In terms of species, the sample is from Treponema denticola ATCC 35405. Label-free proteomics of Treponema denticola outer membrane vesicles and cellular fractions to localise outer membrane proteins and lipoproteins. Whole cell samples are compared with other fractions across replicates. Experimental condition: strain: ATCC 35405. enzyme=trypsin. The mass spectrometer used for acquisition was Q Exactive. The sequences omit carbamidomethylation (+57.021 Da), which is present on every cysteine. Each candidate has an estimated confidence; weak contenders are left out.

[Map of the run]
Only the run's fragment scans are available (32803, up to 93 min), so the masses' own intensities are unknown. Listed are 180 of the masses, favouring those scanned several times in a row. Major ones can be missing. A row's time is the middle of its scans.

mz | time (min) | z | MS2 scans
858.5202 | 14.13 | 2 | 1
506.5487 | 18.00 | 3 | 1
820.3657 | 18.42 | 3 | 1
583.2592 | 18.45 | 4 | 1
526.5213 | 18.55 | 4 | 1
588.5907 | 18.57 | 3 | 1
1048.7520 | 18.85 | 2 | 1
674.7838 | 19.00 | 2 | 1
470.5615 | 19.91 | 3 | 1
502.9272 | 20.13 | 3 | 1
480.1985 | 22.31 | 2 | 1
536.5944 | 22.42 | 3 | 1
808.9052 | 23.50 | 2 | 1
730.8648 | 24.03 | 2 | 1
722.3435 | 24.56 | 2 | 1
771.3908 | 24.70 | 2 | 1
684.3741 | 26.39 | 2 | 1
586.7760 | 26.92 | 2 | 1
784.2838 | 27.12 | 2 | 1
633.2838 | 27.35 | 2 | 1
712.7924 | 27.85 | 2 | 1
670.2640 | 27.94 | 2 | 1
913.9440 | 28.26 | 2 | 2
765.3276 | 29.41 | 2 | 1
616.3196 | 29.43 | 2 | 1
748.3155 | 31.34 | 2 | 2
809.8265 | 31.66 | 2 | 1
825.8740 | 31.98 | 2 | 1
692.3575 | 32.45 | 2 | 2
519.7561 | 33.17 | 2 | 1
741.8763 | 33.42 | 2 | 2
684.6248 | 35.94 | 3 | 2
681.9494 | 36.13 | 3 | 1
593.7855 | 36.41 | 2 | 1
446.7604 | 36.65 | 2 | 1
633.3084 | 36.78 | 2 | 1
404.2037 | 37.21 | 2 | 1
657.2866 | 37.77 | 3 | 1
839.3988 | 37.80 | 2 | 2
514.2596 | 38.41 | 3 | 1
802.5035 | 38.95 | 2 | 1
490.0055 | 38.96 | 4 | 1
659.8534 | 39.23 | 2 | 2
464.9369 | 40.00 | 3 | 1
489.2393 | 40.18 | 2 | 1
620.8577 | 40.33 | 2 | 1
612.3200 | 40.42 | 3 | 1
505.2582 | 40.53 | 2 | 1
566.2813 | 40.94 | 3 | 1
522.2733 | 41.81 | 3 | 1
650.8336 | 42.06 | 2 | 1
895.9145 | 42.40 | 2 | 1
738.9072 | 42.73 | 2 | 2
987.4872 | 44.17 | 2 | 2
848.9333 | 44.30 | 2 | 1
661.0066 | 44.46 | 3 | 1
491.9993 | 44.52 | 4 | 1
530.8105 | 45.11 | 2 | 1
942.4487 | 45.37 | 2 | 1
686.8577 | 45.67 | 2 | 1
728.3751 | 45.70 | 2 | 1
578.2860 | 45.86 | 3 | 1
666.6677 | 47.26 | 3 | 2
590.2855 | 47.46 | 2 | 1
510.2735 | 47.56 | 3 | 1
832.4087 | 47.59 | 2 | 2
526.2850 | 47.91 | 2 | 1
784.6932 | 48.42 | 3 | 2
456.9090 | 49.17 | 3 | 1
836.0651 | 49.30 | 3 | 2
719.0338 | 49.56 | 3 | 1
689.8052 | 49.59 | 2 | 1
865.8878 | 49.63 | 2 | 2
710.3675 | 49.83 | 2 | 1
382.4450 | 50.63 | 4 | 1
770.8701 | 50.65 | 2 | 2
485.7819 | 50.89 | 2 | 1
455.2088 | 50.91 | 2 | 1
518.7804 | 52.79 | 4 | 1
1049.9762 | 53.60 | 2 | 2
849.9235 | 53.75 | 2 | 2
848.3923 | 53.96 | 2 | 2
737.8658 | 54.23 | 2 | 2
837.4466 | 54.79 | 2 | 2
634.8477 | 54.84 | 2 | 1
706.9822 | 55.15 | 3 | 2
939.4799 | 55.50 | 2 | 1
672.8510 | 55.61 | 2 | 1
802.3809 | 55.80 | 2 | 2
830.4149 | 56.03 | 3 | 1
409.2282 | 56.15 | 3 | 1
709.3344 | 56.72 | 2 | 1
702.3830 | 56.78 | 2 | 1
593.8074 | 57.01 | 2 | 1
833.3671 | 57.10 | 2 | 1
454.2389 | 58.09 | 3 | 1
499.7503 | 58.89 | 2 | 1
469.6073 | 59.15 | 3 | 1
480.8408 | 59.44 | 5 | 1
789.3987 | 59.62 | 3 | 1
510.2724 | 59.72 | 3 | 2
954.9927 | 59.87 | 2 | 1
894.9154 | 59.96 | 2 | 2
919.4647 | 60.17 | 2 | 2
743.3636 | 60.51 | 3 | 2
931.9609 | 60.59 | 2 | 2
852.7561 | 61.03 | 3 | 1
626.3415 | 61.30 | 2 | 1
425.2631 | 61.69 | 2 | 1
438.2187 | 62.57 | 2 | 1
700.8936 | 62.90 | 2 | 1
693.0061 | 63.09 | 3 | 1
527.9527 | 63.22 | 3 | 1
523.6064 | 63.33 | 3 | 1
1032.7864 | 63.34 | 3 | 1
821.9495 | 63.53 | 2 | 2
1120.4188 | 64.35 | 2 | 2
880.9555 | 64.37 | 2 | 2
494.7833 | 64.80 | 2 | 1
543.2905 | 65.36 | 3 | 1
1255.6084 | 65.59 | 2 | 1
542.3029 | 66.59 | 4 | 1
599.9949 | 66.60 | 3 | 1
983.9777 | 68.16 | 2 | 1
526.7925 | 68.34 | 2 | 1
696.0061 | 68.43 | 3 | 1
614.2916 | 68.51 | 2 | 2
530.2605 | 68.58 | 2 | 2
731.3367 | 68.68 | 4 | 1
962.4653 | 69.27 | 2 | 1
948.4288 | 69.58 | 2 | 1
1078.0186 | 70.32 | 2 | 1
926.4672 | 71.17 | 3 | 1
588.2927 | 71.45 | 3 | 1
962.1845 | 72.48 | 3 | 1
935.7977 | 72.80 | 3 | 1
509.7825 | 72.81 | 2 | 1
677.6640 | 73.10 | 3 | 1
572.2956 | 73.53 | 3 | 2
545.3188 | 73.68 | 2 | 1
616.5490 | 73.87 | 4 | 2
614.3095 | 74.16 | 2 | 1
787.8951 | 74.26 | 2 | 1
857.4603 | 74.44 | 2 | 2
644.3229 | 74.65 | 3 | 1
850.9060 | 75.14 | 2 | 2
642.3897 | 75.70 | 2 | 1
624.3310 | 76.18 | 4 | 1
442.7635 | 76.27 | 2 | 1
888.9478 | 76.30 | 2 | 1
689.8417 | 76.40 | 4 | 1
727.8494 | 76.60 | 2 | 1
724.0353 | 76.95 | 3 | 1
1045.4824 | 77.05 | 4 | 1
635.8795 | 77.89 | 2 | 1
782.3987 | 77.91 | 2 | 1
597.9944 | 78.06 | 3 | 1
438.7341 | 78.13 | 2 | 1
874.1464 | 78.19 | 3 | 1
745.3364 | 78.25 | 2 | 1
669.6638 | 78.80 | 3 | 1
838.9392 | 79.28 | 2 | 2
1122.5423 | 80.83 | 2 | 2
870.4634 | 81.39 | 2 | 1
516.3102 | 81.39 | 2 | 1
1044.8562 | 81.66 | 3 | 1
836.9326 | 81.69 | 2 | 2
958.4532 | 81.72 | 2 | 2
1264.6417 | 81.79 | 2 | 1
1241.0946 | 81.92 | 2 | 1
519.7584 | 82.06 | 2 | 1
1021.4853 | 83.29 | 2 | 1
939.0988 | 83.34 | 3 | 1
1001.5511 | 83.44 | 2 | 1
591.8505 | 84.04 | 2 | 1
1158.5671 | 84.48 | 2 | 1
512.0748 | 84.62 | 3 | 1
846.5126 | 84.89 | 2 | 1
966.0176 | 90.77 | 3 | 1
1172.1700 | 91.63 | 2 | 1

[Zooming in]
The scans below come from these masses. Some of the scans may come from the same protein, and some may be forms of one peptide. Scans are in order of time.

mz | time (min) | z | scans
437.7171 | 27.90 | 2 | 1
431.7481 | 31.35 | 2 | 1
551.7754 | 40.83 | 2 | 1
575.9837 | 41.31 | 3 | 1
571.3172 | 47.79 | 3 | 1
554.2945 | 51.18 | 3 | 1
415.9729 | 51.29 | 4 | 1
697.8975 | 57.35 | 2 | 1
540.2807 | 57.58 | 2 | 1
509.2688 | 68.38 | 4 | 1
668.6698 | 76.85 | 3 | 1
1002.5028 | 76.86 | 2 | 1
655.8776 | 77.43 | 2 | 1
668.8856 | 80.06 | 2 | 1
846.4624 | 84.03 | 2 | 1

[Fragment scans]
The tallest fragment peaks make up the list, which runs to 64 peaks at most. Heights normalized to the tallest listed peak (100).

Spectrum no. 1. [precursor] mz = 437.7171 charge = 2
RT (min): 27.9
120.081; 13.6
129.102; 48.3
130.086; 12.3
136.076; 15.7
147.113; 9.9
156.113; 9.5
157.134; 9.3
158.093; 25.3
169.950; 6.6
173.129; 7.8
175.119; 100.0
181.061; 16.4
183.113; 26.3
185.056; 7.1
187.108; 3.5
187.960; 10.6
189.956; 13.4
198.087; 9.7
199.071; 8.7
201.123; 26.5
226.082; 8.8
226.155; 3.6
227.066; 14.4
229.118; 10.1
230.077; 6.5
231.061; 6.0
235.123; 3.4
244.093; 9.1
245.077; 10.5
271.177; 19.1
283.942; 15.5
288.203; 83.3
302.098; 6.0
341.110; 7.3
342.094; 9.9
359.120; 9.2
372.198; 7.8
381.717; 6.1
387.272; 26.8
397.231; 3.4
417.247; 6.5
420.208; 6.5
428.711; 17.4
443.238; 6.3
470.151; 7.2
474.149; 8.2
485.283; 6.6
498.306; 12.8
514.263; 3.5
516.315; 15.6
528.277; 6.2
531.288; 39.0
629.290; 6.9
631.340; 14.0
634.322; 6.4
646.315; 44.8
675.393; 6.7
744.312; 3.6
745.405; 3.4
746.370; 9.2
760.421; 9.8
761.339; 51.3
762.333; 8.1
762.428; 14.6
Ion assignments:
y1: 175.119
y2: 288.203
y3: 387.272
y4: 516.315
y5: 631.340
y6: 746.370
b2: 244.093
b3: 359.120
y1-NH3: 158.093
y2-NH3: 271.177
y4-H2O: 498.306
b2-H2O: 226.082
b2-NH3: 227.066
b3-H2O: 341.110
b3-NH3: 342.094
b4-H2O: 470.151
p-H2O 2+: 428.711
internal-EV-CO: 201.123
internal-EV: 229.118
internal-DD: 231.061
internal-DE: 245.077
Interpretation: QDDEVLR
Estimated confidence: confident, 99%
Runners-up: none in contention

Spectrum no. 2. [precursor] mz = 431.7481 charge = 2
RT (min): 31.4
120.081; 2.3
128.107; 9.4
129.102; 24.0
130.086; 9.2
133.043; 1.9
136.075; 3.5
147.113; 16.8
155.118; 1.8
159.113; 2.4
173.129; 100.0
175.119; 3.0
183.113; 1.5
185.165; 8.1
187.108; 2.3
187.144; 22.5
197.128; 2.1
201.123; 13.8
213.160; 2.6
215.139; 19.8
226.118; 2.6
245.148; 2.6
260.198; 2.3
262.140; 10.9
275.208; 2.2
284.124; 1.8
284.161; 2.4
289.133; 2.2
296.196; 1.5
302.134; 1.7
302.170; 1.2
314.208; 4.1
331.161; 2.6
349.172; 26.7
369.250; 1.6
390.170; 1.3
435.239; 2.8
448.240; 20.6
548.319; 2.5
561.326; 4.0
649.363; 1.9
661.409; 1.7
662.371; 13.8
Ion assignments:
y1: 147.113
y2: 262.140
y3: 349.172
y4: 448.240
y5: 561.326
y6: 662.371
b2: 201.123
b3: 302.170
y1-H2O: 129.102
y1-NH3: 130.086
y3-H2O: 331.161
b2-H2O: 183.113
b3-H2O: 284.161
a2: 173.129
internal-VS-CO: 159.113
internal-IV-CO: 185.165
internal-VS: 187.108
internal-TI-CO: 187.144
internal-TI-H2O: 197.128
internal-IV: 213.160
internal-TI: 215.139
internal-VSD-H2O: 284.124
internal-VTI-H2O: 296.196
internal-VSD: 302.134
internal-VTI: 314.208
Interpretation: TVTIVSDK
Estimated confidence: confident, 99%
Runners-up: none in contention

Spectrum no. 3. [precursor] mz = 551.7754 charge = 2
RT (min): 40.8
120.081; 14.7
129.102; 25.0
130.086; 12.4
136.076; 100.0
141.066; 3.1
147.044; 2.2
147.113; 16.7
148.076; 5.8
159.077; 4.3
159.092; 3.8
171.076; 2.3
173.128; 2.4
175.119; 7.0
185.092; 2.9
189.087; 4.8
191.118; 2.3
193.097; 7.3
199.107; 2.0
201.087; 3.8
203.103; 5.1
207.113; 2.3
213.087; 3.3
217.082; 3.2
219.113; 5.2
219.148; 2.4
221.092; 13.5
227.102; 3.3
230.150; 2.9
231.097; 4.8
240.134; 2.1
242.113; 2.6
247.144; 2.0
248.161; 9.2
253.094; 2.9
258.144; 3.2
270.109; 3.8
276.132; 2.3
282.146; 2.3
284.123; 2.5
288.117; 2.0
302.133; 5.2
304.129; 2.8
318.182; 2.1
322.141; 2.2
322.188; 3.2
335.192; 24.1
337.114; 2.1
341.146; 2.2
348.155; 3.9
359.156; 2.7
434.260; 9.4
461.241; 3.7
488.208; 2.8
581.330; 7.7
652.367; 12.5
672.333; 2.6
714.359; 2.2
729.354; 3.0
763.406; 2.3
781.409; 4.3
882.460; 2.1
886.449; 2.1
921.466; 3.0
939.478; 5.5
Ion assignments:
y1: 147.113
y2: 248.161
y3: 335.192
y4: 434.260
y5: 581.330
y6: 652.367
y7: 781.409
y8: 882.460
y9: 939.478
b2: 221.092
b3: 322.141
y1-H2O: 129.102
y1-NH3: 130.086
y2-H2O: 230.150
y9-H2O: 921.466
y9-H2O 2+: 461.241
b3-H2O: 304.129
a2: 193.097
internal-GT-H2O: 141.066
internal-GT: 159.077
internal-ST-H2O: 171.076
internal-ST: 189.087
internal-AF-CO: 191.118
internal-EA: 201.087
internal-TE-CO: 203.103
internal-TE-H2O: 213.087
internal-AF: 219.113
internal-FV-CO: 219.148
internal-TE: 231.097
internal-FV: 247.144
internal-GTE-H2O: 270.109
internal-TEA-H2O: 284.123
internal-GTE: 288.117
internal-TEA: 302.133
internal-AFV: 318.182
internal-EAF: 348.155
internal-GTEA: 359.156
Imm-F: 120.081
Imm-Y: 136.076
Interpretation: YGTEAFVSTK
Estimated confidence: confident, 99%
Runners-up: none in contention

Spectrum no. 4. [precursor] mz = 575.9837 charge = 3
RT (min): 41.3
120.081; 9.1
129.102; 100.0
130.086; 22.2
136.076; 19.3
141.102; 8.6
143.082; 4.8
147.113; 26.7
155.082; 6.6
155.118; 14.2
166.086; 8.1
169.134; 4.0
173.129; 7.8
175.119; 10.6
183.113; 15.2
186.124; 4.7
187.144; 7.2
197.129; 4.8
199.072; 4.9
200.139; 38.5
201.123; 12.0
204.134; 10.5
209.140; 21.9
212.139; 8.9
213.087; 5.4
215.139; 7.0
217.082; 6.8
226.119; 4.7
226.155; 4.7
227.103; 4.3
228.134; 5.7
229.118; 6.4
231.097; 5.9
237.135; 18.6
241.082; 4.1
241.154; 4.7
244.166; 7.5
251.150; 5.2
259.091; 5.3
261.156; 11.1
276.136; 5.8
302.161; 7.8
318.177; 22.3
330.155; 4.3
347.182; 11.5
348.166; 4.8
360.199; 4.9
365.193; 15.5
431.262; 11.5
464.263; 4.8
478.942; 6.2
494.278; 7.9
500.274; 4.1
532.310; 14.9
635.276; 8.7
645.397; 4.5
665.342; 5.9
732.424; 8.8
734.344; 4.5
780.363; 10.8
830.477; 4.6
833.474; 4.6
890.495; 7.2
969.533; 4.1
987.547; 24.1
Ion assignments:
y1: 147.113
y2: 204.134
y3: 261.156
y4: 318.177
y5: 431.262
y6: 532.310
y7: 645.397
y8: 732.424
y9: 833.474
y10: 890.495
y11: 987.547
y11 2+: 494.278
y15 3+: 500.274
b2: 228.134
b3: 365.193
b4: 464.263
y1-H2O: 129.102
y1-NH3: 130.086
y2-H2O: 186.124
y11-H2O: 969.533
b3-H2O: 347.182
b3-NH3: 348.166
a2: 200.139
Interpretation: NIHVM[Oxidation]KPGTSLTLGGGK
Estimated confidence: confident, 99%
Runners-up: none in contention

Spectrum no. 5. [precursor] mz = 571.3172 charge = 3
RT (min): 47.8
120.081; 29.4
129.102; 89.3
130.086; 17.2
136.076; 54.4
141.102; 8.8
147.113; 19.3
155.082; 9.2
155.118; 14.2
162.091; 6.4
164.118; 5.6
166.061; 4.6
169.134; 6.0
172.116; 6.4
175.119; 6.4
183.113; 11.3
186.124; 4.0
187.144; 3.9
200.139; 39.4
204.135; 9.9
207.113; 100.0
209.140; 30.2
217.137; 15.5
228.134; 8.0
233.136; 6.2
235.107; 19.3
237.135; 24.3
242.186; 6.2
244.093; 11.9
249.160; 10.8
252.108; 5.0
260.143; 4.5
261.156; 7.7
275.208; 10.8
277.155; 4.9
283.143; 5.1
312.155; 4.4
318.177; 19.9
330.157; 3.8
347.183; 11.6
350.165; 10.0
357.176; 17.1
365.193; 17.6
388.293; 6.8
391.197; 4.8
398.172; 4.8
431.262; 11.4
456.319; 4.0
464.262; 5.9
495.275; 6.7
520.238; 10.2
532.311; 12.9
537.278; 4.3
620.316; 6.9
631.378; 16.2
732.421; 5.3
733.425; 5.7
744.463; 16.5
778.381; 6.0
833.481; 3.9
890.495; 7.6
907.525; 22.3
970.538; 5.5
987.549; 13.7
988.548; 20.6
Ion assignments:
y1: 147.113
y2: 204.135
y3: 261.156
y4: 318.177
y5: 431.262
y6: 532.311
y8: 732.421
y9: 833.481
y10: 890.495
y11: 987.549
b2: 228.134
b3: 365.193
b4: 464.262
y1-H2O: 129.102
y1-NH3: 130.086
y2-H2O: 186.124
b3-H2O: 347.183
a2: 200.139
y8 13C: 733.425
y11 13C: 988.548
Interpretation: NIHVMKPGTSLTLGGGK with an M+2 precursor
Estimated confidence: confident, 99%
Runners-up: none in contention

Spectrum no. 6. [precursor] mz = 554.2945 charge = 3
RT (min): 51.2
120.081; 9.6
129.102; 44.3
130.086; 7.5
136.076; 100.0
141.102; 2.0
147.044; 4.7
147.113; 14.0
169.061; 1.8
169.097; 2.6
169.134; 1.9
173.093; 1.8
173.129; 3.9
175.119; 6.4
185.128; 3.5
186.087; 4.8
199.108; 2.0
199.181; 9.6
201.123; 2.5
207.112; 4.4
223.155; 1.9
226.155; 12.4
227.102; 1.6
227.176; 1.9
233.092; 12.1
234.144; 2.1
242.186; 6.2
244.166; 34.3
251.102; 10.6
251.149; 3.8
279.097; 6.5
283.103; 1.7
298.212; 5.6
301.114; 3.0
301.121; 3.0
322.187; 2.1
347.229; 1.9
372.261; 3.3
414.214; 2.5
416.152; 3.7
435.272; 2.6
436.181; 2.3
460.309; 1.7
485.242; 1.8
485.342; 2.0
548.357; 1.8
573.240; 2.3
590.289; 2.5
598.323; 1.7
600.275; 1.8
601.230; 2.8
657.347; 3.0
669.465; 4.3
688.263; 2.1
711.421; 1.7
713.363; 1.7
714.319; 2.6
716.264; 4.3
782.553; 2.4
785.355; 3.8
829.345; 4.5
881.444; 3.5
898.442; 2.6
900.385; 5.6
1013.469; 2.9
Ion assignments:
y1: 147.113
y2: 244.166
y3: 372.261
y4: 485.342
y6: 669.465
y7: 782.553
y8 2+: 460.309
b2: 279.097
y1-H2O: 129.102
y1-NH3: 130.086
y2-H2O: 226.155
a2: 251.102
internal-LA: 185.128
internal-GQ: 186.087
internal-IL-CO: 199.181
internal-HL-CO: 223.155
internal-IL: 227.176
internal-LK: 242.186
internal-HL: 251.149
internal-LAI: 298.212
internal-DGQ: 301.114
internal-HLA: 322.187
internal-YHL: 414.214
internal-HLAI: 435.272
Imm-Y: 136.076
Interpretation: YDGQDYHLAILKPK
Estimated confidence: confident, 99%
Runners-up: none in contention

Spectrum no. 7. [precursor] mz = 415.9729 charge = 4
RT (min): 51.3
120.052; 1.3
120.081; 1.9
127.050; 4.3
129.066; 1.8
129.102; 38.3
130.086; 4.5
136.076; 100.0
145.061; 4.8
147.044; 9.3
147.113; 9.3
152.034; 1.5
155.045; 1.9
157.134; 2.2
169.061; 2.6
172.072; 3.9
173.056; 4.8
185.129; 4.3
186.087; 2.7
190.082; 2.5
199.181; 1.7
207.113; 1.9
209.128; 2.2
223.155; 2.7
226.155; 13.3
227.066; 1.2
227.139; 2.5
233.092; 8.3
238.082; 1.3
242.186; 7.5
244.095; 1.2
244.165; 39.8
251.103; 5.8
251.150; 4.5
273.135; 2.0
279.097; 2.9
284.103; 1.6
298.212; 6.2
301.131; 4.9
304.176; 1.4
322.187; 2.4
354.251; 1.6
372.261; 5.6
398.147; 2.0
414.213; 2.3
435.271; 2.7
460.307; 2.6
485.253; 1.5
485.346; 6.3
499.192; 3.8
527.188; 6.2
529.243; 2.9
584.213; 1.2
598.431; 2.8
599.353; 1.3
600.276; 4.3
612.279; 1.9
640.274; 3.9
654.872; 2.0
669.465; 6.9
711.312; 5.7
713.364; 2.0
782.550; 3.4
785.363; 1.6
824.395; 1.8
The same neutral mass as scan 6, in a different charge state and at about the same time. Shared peaks include that scan's b2, y1, y2, y3, y4, y6, y7 and y8 2+.
Ion assignments:
y1: 147.113
y2: 244.165
y3: 372.261
y4: 485.346
y5: 598.431
y6: 669.465
y7: 782.550
y8 2+: 460.307
y10 2+: 599.353
b2: 279.097
y1-H2O: 129.102
y1-NH3: 130.086
y2-H2O: 226.155
y2-NH3: 227.139
y3-H2O: 354.251
y11-NH3 2+: 654.872
a2: 251.103
internal-DG-CO: 145.061
internal-LA-CO: 157.134
internal-DG: 173.056
internal-LA: 185.129
internal-GQ: 186.087
internal-HL-CO: 223.155
internal-LK: 242.186
internal-QD: 244.095
internal-HL: 251.150
internal-YH-CO: 273.135
internal-LAI: 298.212
internal-YH: 301.131
internal-HLA: 322.187
internal-YHL: 414.213
internal-HLAI: 435.271
internal-YHLA: 485.253
internal-DYHL: 529.243
Imm-Y: 136.076
Interpretation: YDGQDYHLAILKPK
Estimated confidence: confident, 99%
Runners-up: none in contention

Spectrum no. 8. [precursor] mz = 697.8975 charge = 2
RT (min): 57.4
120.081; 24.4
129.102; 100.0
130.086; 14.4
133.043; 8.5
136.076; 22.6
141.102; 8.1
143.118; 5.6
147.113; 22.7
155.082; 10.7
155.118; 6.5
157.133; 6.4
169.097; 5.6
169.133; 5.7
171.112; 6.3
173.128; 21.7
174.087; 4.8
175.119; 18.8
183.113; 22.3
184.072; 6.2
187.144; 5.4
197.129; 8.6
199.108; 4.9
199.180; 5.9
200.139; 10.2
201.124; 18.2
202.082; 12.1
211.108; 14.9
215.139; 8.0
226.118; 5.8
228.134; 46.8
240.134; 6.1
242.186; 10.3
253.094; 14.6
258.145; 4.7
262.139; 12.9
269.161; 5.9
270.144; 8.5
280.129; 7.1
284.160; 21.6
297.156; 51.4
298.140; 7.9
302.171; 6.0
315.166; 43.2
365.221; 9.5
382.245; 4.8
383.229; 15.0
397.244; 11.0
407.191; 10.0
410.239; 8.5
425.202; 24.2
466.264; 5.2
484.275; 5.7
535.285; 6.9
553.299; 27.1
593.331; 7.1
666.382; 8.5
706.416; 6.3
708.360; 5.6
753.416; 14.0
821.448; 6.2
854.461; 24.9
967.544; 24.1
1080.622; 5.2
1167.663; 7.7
Ion assignments:
y1: 147.113
y2: 262.139
y3: 425.202
y4: 553.299
y5: 666.382
y6: 753.416
y7: 854.461
y8: 967.544
y8 2+: 484.275
y9: 1080.622
y10: 1167.663
b2: 228.134
b3: 315.166
y1-H2O: 129.102
y1-NH3: 130.086
y3-H2O: 407.191
y4-H2O: 535.285
b2-NH3: 211.108
b3-H2O: 297.156
b3-NH3: 298.140
b4-H2O: 410.239
a2: 200.139
internal-SI-CO: 173.128
internal-NS-CO: 174.087
internal-SI-H2O: 183.113
internal-NS-H2O: 184.072
internal-LT-CO: 187.144
internal-LT-H2O: 197.129
internal-SI: 201.124
internal-NS: 202.082
internal-LT: 215.139
internal-IK: 242.186
internal-LTS-H2O: 284.160
internal-LTS: 302.171
Imm-Y: 136.076
Interpretation: LNSILTSIKYDK
Estimated confidence: confident, 99%
Runners-up: none in contention

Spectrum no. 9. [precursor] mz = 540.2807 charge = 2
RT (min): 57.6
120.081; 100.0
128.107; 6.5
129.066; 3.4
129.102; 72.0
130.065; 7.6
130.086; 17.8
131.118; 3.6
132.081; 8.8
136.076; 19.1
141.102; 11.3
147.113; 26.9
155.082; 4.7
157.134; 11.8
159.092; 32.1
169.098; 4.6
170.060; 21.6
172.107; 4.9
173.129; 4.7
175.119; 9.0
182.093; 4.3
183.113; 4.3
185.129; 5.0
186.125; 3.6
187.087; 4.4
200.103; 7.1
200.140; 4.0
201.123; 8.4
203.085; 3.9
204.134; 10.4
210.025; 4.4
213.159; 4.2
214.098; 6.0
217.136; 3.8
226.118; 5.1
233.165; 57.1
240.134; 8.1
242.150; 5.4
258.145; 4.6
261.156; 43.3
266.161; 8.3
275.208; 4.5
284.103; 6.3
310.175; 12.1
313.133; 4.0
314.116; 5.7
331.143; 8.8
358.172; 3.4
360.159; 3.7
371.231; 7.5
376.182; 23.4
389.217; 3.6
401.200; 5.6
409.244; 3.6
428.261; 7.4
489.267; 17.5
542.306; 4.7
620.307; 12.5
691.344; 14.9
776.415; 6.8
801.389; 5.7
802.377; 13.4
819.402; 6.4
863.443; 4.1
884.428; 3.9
Ion assignments:
y1: 147.113
y2: 204.134
y4: 376.182
y5: 489.267
y6: 620.307
y7: 691.344
b2: 261.156
b3: 389.217
b7: 819.402
y1-H2O: 129.102
y1-NH3: 130.086
y2-H2O: 186.125
y4-H2O: 358.172
y8-H2O 2+: 401.200
b7-H2O: 801.389
b7-NH3: 802.377
a2: 233.165
internal-QA-CO: 172.107
internal-QA: 200.103
internal-AM: 203.085
internal-IQ: 242.150
internal-QAM: 331.143
internal-MLD: 360.159
Imm-F: 120.081
Interpretation: FIQAMLDGGK
Estimated confidence: confident, 99%
Runners-up: none in contention

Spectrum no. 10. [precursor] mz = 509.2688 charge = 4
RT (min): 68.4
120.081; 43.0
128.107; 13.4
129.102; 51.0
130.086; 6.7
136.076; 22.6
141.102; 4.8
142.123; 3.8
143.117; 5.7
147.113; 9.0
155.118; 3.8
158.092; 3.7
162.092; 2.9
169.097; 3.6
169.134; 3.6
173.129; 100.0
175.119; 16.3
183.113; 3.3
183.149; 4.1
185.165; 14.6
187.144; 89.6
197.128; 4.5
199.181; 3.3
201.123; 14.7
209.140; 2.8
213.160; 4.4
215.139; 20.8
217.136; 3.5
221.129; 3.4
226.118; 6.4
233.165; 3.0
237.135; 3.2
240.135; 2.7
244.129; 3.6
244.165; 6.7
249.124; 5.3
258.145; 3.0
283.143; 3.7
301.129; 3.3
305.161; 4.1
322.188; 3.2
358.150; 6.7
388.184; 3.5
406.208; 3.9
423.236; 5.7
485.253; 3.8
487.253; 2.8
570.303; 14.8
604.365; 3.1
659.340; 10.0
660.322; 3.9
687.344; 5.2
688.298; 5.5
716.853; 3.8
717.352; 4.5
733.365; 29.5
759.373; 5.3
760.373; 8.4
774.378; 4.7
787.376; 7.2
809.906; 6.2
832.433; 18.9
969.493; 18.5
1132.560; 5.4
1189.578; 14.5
Ion assignments:
y1: 175.119
y2: 322.188
y3: 423.236
y4: 570.303
y5: 733.365
y6: 832.433
y7: 969.493
y7 2+: 485.253
y8: 1132.560
y9: 1189.578
y10 2+: 659.340
y11 2+: 716.853
y12 2+: 760.373
y13 2+: 809.906
b2: 201.123
y1-NH3: 158.092
y2-NH3: 305.161
y3-NH3: 406.208
b2-H2O: 183.113
a2: 173.129
internal-IV-CO: 185.165
internal-TI-CO: 187.144
internal-TI-H2O: 197.128
internal-HV-CO: 209.140
internal-IV: 213.160
internal-TI: 215.139
internal-FT-CO: 221.129
internal-HV: 237.135
internal-DK: 244.129
internal-FT: 249.124
internal-YH: 301.129
internal-GYH: 358.150
internal-SDKG: 388.184
Imm-F: 120.081
Imm-Y: 136.076
y11 2+ 13C: 717.352
Interpretation: TVTIVSDKGYHVYFTFR with an M+1 precursor
Estimated confidence: confident, 99%
Runners-up: none in contention

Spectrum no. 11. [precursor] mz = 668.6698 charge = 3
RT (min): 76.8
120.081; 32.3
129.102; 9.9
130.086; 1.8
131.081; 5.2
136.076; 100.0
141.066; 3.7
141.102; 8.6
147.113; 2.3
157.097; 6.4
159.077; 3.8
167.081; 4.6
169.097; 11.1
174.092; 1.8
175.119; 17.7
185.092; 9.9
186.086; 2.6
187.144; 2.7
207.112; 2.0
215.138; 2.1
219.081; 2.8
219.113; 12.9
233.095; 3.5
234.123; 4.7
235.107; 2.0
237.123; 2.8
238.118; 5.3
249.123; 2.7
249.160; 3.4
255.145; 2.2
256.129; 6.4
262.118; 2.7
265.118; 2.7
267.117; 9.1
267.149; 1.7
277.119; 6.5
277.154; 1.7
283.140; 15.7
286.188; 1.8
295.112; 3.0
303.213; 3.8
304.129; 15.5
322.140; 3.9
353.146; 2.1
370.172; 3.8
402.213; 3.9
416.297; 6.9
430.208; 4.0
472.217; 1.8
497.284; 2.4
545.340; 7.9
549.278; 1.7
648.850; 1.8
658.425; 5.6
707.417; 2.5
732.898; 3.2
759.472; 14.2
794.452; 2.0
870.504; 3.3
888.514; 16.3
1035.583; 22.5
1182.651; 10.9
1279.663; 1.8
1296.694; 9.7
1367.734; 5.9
Ion assignments:
y1: 175.119
y2: 303.213
y3: 416.297
y4: 545.340
y5: 658.425
y6: 759.472
y7: 888.514
y8: 1035.583
y9: 1182.651
y10: 1296.694
y10 2+: 648.850
y11: 1367.734
y12 2+: 732.898
b2: 159.077
b3: 322.140
y2-NH3: 286.188
y7-H2O: 870.504
y10-NH3: 1279.663
b2-H2O: 141.066
b3-H2O: 304.129
a2: 131.081
internal-PA-CO: 141.102
internal-SP-CO: 157.097
internal-SP-H2O: 167.081
internal-PA: 169.097
internal-SP: 185.092
internal-AN: 186.086
internal-TI-CO: 187.144
internal-TI: 215.138
internal-MS: 219.081
internal-NF-CO: 234.123
internal-TY-CO: 237.123
internal-SPA-H2O: 238.118
internal-FE-CO: 249.123
internal-SPA: 256.129
internal-NF: 262.118
internal-TY: 265.118
internal-YM-CO: 267.117
internal-FE: 277.119
internal-PAN: 283.140
internal-YM: 295.112
internal-SPAN: 370.172
internal-PANF: 430.208
Imm-F: 120.081
Imm-Y: 136.076
Interpretation: GTYMSPANFFETIEIKR
Estimated confidence: confident, 99%
Runners-up: none in contention

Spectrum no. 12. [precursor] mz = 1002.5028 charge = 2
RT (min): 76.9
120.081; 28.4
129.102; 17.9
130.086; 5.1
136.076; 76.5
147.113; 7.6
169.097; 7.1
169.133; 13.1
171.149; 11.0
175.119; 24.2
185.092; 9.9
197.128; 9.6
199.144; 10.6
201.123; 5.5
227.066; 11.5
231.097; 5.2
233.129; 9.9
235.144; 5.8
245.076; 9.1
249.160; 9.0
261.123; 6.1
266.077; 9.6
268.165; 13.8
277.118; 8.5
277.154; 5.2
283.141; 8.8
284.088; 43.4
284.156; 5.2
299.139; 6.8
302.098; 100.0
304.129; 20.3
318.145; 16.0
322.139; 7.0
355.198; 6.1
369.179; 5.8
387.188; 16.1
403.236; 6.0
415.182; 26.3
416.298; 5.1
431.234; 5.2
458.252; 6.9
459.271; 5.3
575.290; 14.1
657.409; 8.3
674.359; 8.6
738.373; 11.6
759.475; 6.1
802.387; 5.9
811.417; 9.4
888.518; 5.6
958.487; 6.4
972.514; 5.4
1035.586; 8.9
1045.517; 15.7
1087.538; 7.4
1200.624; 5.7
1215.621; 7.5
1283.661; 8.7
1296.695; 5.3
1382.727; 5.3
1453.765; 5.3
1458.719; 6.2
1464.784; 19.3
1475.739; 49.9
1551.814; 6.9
The same neutral mass as scan 11, in a different charge state and at about the same time. Shared peaks include scan 11's b3, y1, y3, y6, y7, y8 and y10.
Ion assignments:
y1: 175.119
y3: 416.298
y6: 759.475
y7: 888.518
y8: 1035.586
y10: 1296.695
y12: 1464.784
y13: 1551.814
b3: 322.139
b3-H2O: 304.129
internal-PAN: 283.141
Imm-F: 120.081
Imm-Y: 136.076
Interpretation: GTYMSPANFFETIEIKR
Estimated confidence: confident, 99%
Runners-up: none in contention

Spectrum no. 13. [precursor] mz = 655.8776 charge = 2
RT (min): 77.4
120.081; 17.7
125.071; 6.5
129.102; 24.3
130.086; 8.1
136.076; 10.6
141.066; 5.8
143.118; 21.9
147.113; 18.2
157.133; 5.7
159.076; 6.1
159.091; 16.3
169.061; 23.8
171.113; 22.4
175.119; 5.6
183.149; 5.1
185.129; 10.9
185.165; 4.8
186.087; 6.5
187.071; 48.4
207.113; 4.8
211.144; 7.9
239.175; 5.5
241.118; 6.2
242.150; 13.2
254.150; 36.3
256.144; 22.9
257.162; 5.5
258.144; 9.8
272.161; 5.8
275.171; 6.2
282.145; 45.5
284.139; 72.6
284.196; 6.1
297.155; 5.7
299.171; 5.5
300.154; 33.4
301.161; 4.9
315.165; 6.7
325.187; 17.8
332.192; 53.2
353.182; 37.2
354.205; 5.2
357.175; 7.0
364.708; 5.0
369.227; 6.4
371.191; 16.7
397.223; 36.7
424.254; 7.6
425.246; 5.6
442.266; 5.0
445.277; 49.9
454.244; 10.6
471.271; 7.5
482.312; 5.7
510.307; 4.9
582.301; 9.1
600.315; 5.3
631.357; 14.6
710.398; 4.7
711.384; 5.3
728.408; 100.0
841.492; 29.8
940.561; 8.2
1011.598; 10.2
Ion assignments:
y1: 147.113
y2: 275.171
y3: 332.192
y4: 445.277
y5: 631.357
y6: 728.408
y6 2+: 364.708
y7: 841.492
y8: 940.561
y9: 1011.598
b2: 187.071
b3: 300.154
b4: 371.191
y1-H2O: 129.102
y1-NH3: 130.086
y2-H2O: 257.162
y2-NH3: 258.144
y3-NH3: 315.165
y6-NH3: 711.384
b2-H2O: 169.061
b3-H2O: 282.145
b4-H2O: 353.182
a2: 159.076
a3: 272.161
internal-GI-CO: 143.118
internal-IA-CO: 157.133
internal-GI: 171.113
internal-LP-CO: 183.149
internal-IA: 185.129
internal-GQ: 186.087
internal-LP: 211.144
internal-GIA: 242.150
internal-PW-CO: 256.144
internal-PW: 284.139
internal-IAV: 284.196
internal-IGQ: 299.171
internal-LPW: 397.223
internal-PWIG: 454.244
internal-LPWI: 510.307
internal-PWIGQ: 582.301
Imm-W: 159.091
Interpretation: EGIAVLPWIGQK
Estimated confidence: confident, 99%
Runners-up: none in contention

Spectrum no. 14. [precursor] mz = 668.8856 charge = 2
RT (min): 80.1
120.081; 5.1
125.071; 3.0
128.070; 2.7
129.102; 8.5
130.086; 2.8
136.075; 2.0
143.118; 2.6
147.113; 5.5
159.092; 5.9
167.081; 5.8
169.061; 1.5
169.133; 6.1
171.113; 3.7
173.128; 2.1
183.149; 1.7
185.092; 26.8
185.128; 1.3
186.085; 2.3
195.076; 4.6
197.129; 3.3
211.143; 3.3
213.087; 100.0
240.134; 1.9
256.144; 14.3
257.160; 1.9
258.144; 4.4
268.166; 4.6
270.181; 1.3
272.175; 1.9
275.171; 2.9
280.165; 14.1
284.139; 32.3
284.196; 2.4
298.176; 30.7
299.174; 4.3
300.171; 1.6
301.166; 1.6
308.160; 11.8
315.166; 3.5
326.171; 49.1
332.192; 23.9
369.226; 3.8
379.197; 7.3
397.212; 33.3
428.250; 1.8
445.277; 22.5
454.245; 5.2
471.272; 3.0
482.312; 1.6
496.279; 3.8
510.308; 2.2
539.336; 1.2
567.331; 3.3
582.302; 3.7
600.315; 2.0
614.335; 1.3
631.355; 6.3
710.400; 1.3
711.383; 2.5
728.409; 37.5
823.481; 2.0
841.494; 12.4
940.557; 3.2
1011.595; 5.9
Compared with scan 13, the neutral mass is about 26.02 Da heavier. Shared peaks include that scan's y2, y3, y4, y5, y6, y7, y8 and y9. Shifted by that mass: scan 13's b2 to 213.087, b3 to 326.171, b4 to 397.212.
Ion assignments:
y1: 147.113
y2: 275.171
y3: 332.192
y4: 445.277
y5: 631.355
y6: 728.409
y7: 841.494
y8: 940.557
y9: 1011.595
b2: 213.087
b3: 326.171
b4: 397.212
b5: 496.279
y1-H2O: 129.102
y1-NH3: 130.086
y2-H2O: 257.160
y2-NH3: 258.144
y3-NH3: 315.166
y4-NH3: 428.250
y5-NH3: 614.335
y6-NH3: 711.383
b2-H2O: 195.076
b3-H2O: 308.160
b4-H2O: 379.197
a1: 128.070
a2: 185.092
a3: 298.176
internal-GI-CO: 143.118
internal-GI: 171.113
internal-LP-CO: 183.149
internal-IA: 185.128
internal-GQ: 186.085
internal-LP: 211.143
internal-PW-CO: 256.144
internal-WI-CO: 272.175
internal-PW: 284.139
internal-IAV: 284.196
internal-WI: 300.171
internal-PWIG: 454.245
internal-LPWI: 510.308
internal-PWIGQ: 582.302
Imm-W: 159.092
Interpretation: [Delta:H(2)C(2)]-EGIAVLPWIGQK
Estimated confidence: probable, 90%
Runners-up: none in contention

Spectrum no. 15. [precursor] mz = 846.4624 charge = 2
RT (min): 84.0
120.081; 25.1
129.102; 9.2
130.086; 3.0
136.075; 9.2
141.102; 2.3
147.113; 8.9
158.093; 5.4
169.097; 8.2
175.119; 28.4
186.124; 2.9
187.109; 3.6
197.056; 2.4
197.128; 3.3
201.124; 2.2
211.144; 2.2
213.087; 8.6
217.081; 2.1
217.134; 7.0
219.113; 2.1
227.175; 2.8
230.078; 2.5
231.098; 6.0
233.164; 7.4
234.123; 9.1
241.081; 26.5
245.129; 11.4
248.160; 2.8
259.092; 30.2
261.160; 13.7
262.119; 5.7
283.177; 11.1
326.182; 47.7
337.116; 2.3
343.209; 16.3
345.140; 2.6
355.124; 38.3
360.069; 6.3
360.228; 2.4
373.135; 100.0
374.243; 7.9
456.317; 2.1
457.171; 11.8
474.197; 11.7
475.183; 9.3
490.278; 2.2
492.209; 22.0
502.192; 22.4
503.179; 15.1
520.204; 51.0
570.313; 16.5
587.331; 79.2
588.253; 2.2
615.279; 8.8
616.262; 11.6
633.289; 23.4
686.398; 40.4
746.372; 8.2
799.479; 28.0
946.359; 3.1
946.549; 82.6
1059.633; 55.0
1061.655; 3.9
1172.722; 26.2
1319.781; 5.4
Ion assignments:
y1: 175.119
y3: 343.209
y4: 490.278
y5: 587.331
y6: 686.398
y7: 799.479
y8: 946.549
y9: 1059.633
y10: 1172.722
y11: 1319.781
b2: 259.092
b3: 373.135
b4: 520.204
b5: 633.289
b6: 746.372
y1-NH3: 158.093
y3-NH3: 326.182
b2-H2O: 241.081
b3-H2O: 355.124
b4-H2O: 502.192
b4-NH3: 503.179
b5-H2O: 615.279
b5-NH3: 616.262
a2: 231.098
a3: 345.140
a4: 492.209
internal-PA-CO: 141.102
internal-PA: 169.097
internal-VP: 197.128
internal-PF-CO: 217.134
internal-LI: 227.175
internal-DN: 230.078
internal-FL-CO: 233.164
internal-NF-CO: 234.123
internal-PF: 245.129
internal-FL: 261.160
internal-NF: 262.119
internal-FLV: 360.228
internal-FLI: 374.243
Imm-F: 120.081
Interpretation: [Acetyl]-TDNFLIFLVPFPAR
Estimated confidence: likely, 70%
Runners-up: none in contention

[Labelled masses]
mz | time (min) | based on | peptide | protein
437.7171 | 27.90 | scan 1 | QDDEVLR | VWFA domain-containing protein (Q73J82)
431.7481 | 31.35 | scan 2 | TVTIVSDK | VWFA domain-containing protein (Q73J82)
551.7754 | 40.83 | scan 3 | YGTEAFVSTK | Transporter gate domain protein (Q73K94)
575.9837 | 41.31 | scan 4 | NIHVM[Oxidation]KPGTSLTLGGGK | VWFA domain-containing protein (Q73J82)
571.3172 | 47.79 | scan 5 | NIHVMKPGTSLTLGGGK with an M+2 precursor | VWFA domain-containing protein (Q73J82)
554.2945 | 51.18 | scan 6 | YDGQDYHLAILKPK | VWFA domain-containing protein (Q73J82)
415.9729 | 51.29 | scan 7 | YDGQDYHLAILKPK | VWFA domain-containing protein (Q73J82)
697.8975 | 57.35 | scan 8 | LNSILTSIKYDK | VWFA domain-containing protein (Q73J82)
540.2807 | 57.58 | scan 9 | FIQAMLDGGK | Transporter gate domain protein (Q73K94)
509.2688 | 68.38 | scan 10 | TVTIVSDKGYHVYFTFR with an M+1 precursor | VWFA domain-containing protein (Q73J82)
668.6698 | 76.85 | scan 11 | GTYMSPANFFETIEIKR | VWFA domain-containing protein (Q73J82)
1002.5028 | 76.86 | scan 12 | GTYMSPANFFETIEIKR | VWFA domain-containing protein (Q73J82)
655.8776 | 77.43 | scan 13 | EGIAVLPWIGQK | Transporter gate domain protein (Q73K94)
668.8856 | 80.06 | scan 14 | [Delta:H(2)C(2)]-EGIAVLPWIGQK | Transporter gate domain protein (Q73K94)
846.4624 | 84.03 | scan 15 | [Acetyl]-TDNFLIFLVPFPAR (uncertain) | VWFA domain-containing protein (Q73J82), if the peptide is right

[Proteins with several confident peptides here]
- Scans 1, 2, 4, 5, 6, 7, 8, 10, 11 and 12: 7 peptides of VWFA domain-containing protein (TDE_2694, Q73J82). These scans cover residues 580-586, 601-617, 638-654, 674-687, 704-720 and 729-740 of its 740 residues. Scan 15 may belong here too.
- Scans 3, 9, 13 and 14: 3 peptides of Transporter gate domain protein (TDE_2325, Q73K94). These scans cover residues 189-198, 219-228 and 267-278 of its 381 residues.